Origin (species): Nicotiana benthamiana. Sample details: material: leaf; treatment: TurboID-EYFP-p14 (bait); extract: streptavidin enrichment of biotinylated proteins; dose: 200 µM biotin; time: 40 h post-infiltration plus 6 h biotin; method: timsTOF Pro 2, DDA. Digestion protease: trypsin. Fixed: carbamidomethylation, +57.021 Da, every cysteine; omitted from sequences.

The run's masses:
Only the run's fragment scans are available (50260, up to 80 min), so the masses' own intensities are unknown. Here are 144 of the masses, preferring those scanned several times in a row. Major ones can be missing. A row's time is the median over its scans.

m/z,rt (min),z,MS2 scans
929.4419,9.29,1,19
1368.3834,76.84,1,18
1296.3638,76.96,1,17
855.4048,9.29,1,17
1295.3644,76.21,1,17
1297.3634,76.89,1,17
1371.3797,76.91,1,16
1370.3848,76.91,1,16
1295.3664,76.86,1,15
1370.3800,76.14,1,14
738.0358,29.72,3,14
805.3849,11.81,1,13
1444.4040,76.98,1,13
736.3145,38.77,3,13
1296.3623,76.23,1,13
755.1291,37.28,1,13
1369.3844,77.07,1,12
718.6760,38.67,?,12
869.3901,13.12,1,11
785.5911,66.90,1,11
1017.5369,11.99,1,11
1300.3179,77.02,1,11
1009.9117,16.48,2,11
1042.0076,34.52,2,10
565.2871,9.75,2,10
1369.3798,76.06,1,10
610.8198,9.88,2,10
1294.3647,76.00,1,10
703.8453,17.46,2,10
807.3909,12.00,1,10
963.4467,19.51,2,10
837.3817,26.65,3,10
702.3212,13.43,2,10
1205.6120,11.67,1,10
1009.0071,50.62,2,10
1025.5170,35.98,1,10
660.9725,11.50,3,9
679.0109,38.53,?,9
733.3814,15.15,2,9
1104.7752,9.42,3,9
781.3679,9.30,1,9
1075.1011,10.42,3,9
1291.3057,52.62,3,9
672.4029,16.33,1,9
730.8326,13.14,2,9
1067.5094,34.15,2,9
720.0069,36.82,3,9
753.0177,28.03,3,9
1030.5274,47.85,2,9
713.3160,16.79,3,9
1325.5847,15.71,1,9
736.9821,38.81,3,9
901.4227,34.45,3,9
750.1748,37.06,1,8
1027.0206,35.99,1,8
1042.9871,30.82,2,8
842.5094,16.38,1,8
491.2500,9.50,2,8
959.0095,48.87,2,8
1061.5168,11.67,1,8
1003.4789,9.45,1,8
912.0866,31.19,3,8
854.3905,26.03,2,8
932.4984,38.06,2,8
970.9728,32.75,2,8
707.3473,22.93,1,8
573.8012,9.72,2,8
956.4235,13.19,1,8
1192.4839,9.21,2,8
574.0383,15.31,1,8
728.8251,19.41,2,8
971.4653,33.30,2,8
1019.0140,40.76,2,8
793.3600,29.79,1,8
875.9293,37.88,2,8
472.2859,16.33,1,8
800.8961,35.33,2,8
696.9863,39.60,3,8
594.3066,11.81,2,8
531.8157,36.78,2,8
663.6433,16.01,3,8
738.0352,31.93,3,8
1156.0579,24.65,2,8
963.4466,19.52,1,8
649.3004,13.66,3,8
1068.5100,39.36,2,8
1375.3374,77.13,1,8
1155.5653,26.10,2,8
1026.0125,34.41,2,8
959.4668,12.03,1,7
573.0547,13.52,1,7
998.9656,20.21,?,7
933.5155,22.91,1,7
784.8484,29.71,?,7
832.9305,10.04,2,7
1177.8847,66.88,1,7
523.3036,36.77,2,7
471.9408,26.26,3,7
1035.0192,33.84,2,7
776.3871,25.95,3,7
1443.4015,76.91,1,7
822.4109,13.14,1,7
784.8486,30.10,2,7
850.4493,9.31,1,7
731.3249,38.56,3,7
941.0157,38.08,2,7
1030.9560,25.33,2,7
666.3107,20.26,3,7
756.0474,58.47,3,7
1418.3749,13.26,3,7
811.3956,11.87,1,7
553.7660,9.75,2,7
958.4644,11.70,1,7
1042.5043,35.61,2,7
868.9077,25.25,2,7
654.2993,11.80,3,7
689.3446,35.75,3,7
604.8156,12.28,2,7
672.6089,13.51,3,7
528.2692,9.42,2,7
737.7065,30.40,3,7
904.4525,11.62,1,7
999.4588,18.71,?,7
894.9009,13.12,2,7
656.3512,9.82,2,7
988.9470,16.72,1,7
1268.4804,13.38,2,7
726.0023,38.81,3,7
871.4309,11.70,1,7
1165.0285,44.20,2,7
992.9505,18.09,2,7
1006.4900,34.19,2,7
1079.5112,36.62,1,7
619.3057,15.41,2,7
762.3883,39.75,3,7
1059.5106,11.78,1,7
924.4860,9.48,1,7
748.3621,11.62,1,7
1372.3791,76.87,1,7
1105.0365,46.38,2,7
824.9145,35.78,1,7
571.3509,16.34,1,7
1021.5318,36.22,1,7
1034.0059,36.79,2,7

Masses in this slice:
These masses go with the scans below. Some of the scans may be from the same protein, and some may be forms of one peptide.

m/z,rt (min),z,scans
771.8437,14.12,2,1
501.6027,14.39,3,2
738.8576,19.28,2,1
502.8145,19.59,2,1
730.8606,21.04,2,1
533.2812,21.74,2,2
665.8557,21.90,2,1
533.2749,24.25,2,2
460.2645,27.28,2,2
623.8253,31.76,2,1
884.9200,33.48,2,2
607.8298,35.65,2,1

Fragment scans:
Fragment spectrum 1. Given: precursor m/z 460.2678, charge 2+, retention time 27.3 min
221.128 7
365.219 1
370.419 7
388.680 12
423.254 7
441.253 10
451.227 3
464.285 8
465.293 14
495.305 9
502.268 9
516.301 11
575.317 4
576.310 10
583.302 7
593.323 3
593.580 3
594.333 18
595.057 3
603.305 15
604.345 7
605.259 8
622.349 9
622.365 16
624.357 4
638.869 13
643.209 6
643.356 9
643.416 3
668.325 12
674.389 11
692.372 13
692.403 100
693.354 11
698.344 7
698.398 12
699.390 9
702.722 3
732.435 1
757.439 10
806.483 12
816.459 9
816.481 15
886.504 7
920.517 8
Marked peaks: none
Likeliest peptide: not identified

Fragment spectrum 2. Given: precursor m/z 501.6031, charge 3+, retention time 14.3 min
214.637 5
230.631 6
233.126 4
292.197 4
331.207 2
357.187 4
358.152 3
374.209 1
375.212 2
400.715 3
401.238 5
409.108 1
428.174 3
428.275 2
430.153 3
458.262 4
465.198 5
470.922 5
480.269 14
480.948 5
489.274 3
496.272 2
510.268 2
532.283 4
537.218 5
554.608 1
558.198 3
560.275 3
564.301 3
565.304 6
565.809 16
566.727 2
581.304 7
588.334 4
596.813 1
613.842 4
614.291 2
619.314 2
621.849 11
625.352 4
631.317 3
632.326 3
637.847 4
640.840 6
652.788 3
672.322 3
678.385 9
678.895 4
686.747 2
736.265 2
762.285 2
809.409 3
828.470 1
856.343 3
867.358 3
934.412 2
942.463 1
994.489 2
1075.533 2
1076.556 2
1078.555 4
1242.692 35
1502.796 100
Marked peaks:
214.637,y3++
374.209,b3
400.715,y6++
428.275,y3
480.269,parent-CH4SO+++
565.304,y9++
588.334,b5
621.849,y10++
678.385,y11++
1075.533,b9
1242.692,y10
1502.796,parent
Likeliest peptide: M(ox)LLTLDEKDPRR [99%]
From: 40S ribosomal protein S9-2 (LOC104227691, A0A1U7WE95, Nicotiana sylvestris)

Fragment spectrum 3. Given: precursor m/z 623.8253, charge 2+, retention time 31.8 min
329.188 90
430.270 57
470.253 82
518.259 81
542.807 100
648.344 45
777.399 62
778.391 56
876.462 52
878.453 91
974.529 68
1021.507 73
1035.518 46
Marked peaks:
430.270,y4
470.253,b5
648.344,y5
777.399,y6
876.462,y7
Likeliest peptide: AADLVEW(diox)AAIR [40%]
From: a variant or close relative of Small ribosomal subunit protein uS2c (rps2, Q3C1H0, Nicotiana sylvestris), if the peptide is right

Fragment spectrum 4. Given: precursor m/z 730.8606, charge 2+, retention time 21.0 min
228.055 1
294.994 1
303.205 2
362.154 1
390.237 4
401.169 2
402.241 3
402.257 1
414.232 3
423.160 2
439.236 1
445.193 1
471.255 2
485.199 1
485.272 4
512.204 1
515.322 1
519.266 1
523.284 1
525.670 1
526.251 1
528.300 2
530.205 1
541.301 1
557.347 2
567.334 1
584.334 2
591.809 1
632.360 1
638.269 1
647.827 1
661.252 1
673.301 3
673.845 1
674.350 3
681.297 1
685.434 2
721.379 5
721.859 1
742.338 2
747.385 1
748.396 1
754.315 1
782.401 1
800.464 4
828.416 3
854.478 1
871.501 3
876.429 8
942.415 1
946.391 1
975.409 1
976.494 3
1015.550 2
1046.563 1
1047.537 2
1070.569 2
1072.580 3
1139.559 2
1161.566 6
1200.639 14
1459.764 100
Marked peaks:
402.241,y3
471.255,y9-NH3++
515.322,y4
591.809,y12-H2O++
661.252,b7
685.434,y6
721.859,parent-H2O++
800.464,y7
854.478,y8-NH3
871.501,y8
946.391,b10
1015.550,y10
1072.580,y11
1200.639,y12
Likeliest peptide: MEQGGSADGILQVR [99%]
From: Epidermal growth factor receptor substrate 15-like 1 (LOC104247590, A0A1U7YCY5, Nicotiana sylvestris)

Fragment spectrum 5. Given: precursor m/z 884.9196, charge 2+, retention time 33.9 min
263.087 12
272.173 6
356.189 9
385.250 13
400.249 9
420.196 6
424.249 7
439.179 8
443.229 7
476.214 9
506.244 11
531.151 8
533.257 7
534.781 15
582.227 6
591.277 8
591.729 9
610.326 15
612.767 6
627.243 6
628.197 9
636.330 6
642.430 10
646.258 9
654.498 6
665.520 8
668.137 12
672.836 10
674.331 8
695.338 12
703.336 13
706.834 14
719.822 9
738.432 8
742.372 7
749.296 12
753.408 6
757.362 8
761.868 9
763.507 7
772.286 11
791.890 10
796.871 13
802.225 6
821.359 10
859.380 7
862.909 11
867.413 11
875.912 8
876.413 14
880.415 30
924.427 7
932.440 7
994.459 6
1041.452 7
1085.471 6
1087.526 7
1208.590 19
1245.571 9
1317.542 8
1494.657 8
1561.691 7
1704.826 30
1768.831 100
Marked peaks:
272.173,a2
674.331,b6
706.834,y12++
757.362,b7-H2O
791.890,y14++
875.912,parent-H2O++
876.413,parent-NH3++
880.415,y7
994.459,y8
1208.590,y10
1245.571,b11-H2O
1768.831,parent
Likeliest peptide: WLGGM(ox)LTNWSTTETR [90%]
From: Small ribosomal subunit protein uS2c (rps2, Q3C1H0, Nicotiana sylvestris)

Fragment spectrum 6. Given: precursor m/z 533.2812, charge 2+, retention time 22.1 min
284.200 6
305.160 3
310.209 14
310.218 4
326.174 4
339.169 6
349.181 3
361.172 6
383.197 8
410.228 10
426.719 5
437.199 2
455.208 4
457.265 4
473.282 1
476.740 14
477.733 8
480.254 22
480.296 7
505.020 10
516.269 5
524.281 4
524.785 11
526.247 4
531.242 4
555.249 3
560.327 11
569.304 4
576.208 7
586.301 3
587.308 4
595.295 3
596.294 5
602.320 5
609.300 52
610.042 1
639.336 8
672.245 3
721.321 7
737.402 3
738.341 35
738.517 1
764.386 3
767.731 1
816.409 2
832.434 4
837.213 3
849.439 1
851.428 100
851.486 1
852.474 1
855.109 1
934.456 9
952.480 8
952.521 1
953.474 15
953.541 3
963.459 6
Marked peaks:
305.160,y2-NH3
310.209,b3-H2O
457.265,b4
476.740,y8++
480.254,y4
524.281,parent-H2O++
586.301,b5
609.300,y5
639.336,b6-H2O
721.321,y6-NH3
738.341,y6
851.428,y7
934.456,y8-H2O
952.480,y8
Likeliest peptide: LTIEEASFR [99%]
From: Epidermal growth factor receptor substrate 15-like 1 (LOC104247590, A0A1U7YCY5, Nicotiana sylvestris)

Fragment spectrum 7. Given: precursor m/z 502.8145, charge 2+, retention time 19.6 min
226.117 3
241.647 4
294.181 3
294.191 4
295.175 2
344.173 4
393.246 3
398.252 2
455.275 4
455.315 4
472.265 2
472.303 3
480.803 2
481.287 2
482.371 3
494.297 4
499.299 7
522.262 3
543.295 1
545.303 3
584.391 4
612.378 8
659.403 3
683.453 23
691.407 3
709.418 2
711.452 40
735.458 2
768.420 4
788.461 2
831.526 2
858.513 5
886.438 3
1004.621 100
Marked peaks:
294.181,y2
393.246,y3
398.252,b3
481.287,b4-H2O
494.297,parent-NH3++
499.299,b4
584.391,a5
612.378,b5
683.453,a6
711.452,b6
858.513,b7
1004.621,parent
Likeliest peptide: RLQTLVFK [99%]
From: 40S ribosomal protein S9-2 (LOC104227691, A0A1U7WE95, Nicotiana sylvestris)

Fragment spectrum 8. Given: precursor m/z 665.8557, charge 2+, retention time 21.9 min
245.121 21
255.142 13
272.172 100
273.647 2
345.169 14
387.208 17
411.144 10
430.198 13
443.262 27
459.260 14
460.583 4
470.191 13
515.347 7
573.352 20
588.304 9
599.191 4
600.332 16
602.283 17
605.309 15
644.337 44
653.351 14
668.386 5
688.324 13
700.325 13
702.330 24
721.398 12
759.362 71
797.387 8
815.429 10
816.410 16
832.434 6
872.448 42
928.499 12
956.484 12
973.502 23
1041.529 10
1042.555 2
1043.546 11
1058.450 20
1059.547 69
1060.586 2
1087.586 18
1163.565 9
Marked peaks:
255.142,y2-NH3
272.172,y2
459.260,b4
600.332,y10++
644.337,y5
759.362,y6
816.410,b7
872.448,y7
956.484,y8-NH3
973.502,y8
1041.529,b9-H2O
1059.547,b9
Likeliest peptide: MLLTLDEKDPR [99%]
From: 40S ribosomal protein S9-2 (LOC104227691, A0A1U7WE95, Nicotiana sylvestris)

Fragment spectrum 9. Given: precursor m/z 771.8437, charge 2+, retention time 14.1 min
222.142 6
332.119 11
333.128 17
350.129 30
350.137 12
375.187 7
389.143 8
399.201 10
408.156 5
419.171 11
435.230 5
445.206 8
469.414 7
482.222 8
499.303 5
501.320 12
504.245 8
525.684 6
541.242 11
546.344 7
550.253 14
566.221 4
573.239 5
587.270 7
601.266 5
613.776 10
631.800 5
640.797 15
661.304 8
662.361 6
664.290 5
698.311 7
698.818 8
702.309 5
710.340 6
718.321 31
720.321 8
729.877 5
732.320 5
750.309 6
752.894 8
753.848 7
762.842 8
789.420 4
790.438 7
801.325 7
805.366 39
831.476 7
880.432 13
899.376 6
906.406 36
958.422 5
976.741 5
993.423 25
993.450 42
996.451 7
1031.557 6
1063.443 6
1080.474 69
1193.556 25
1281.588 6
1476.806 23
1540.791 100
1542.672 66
Marked peaks:
332.119,b3-H2O
350.137,b3
375.187,int SISS
445.206,b4-H2O
550.253,b5
631.800,y12-H2O++
640.797,y12++
661.304,y5
698.311,y13++
698.818,y13++ iso1
718.321,y6
720.321,b7-H2O
762.842,parent-H2O++
805.366,y7
906.406,y8
993.450,y9
1063.443,y10-NH3
1080.474,y10
1193.556,y11
Likeliest peptide: FDSISSTSGFDHSR [99%]
From: Epidermal growth factor receptor substrate 15-like 1 (LOC104247590, A0A1U7YCY5, Nicotiana sylvestris)

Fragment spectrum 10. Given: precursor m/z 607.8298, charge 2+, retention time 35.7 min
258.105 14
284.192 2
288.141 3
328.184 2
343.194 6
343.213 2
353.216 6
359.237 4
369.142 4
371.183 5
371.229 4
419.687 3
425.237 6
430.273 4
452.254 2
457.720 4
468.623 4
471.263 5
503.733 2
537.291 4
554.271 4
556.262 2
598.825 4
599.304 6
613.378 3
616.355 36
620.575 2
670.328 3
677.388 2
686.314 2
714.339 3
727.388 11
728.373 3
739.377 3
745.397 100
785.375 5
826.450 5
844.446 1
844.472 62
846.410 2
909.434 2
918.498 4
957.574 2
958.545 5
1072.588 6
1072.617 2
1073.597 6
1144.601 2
Marked peaks:
258.105,b3
328.184,int DLV
359.237,y3
430.273,y4
452.254,b5-H2O
598.825,parent-H2O++
599.304,b6
616.355,y5
727.388,y6-H2O
728.373,y6-NH3
745.397,y6
785.375,b7
826.450,y7-H2O
844.472,y7
909.434,b9-H2O
1072.588,y9
1073.597,y9 iso1
Likeliest peptide: AADLVEWAAIR [99%]
From: a variant or close relative of Small ribosomal subunit protein uS2c (rps2, Q3C1H0, Nicotiana sylvestris)

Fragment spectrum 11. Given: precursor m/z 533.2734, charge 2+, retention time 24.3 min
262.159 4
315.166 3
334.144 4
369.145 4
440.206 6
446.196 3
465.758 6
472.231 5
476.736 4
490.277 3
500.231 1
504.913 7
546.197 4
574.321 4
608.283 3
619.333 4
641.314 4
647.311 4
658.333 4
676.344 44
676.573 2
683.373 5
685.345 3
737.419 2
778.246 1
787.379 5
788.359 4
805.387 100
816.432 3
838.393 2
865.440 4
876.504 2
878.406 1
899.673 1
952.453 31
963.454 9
Marked peaks:
476.736,y8++
490.277,y4
619.333,y5
647.311,b6
658.333,y6-H2O
676.344,y6
787.379,y7-H2O
788.359,y7-NH3
805.387,y7
952.453,y8
Likeliest peptide: IFEGEALMR [99%]
From: 40S ribosomal protein S9-2 (LOC104227691, A0A1U7WE95, Nicotiana sylvestris)

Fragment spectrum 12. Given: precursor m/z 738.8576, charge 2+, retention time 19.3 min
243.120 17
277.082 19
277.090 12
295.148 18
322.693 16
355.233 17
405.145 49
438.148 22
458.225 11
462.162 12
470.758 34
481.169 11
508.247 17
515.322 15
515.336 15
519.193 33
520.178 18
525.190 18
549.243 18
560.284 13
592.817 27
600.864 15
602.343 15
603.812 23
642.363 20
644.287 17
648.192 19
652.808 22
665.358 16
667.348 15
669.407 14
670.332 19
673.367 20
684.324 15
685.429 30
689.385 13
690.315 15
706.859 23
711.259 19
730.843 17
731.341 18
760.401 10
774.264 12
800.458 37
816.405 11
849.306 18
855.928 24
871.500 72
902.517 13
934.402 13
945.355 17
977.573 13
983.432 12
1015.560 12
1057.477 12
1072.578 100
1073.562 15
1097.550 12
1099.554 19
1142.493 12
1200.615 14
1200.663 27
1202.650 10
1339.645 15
Relative to scan 4, the neutral mass is about 15.99 Da heavier. Recurring here: scan 4's y6, y7, y8, y10, y11 and y12.
Marked peaks:
277.082,b2
355.233,int ILQ
405.145,b3
462.162,b4
470.758,y9-H2O++
515.336,y4
519.193,b5
685.429,y6
706.859,parent-CH4SO++
774.264,b8-H2O
800.458,y7
849.306,b9
871.500,y8
945.355,b10-NH3
1015.560,y10
1057.477,b11-H2O
1072.578,y11
1200.615,y12
Likeliest peptide: M(ox)EQGGSADGILQVR [99%]
From: Epidermal growth factor receptor substrate 15-like 1 (LOC104247590, A0A1U7YCY5, Nicotiana sylvestris)

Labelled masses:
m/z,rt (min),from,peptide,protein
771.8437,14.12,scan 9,FDSISSTSGFDHSR,Epidermal growth factor receptor substrate 15-like 1 (A0A1U7YCY5)
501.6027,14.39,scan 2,M(ox)LLTLDEKDPRR,40S ribosomal protein S9-2 (A0A1U7WE95)
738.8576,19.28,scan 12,M(ox)EQGGSADGILQVR,Epidermal growth factor receptor substrate 15-like 1 (A0A1U7YCY5)
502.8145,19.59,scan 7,RLQTLVFK,40S ribosomal protein S9-2 (A0A1U7WE95)
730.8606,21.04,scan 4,MEQGGSADGILQVR,Epidermal growth factor receptor substrate 15-like 1 (A0A1U7YCY5)
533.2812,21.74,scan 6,LTIEEASFR,Epidermal growth factor receptor substrate 15-like 1 (A0A1U7YCY5)
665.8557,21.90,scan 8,MLLTLDEKDPR,40S ribosomal protein S9-2 (A0A1U7WE95)
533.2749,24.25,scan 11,IFEGEALMR,40S ribosomal protein S9-2 (A0A1U7WE95)
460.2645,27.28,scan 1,unassigned,-
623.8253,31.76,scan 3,AADLVEW(diox)AAIR (only a guess),"a variant or close relative of rps2, if the peptide is right"
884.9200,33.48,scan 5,WLGGM(ox)LTNWSTTETR,rps2
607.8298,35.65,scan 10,AADLVEWAAIR,a variant or close relative of rps2

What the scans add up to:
- Scans 2, 7, 8 and 11: 4 peptides of 40S ribosomal protein S9-2 (LOC104227691, A0A1U7WE95, Nicotiana sylvestris). These scans cover residues 60-80 and 110-117 of its 197 residues.
- Scans 4, 6, 9 and 12: 3 peptides of Epidermal growth factor receptor substrate 15-like 1 (LOC104247590, A0A1U7YCY5, Nicotiana sylvestris). These scans cover residues 623-631, 647-660 and 939-952 of its 987 residues.
- Scans 5 and 10: 2 peptides of Small ribosomal subunit protein uS2c (rps2, Q3C1H0, Nicotiana sylvestris) or of its close relatives. Scan 3 may belong here too.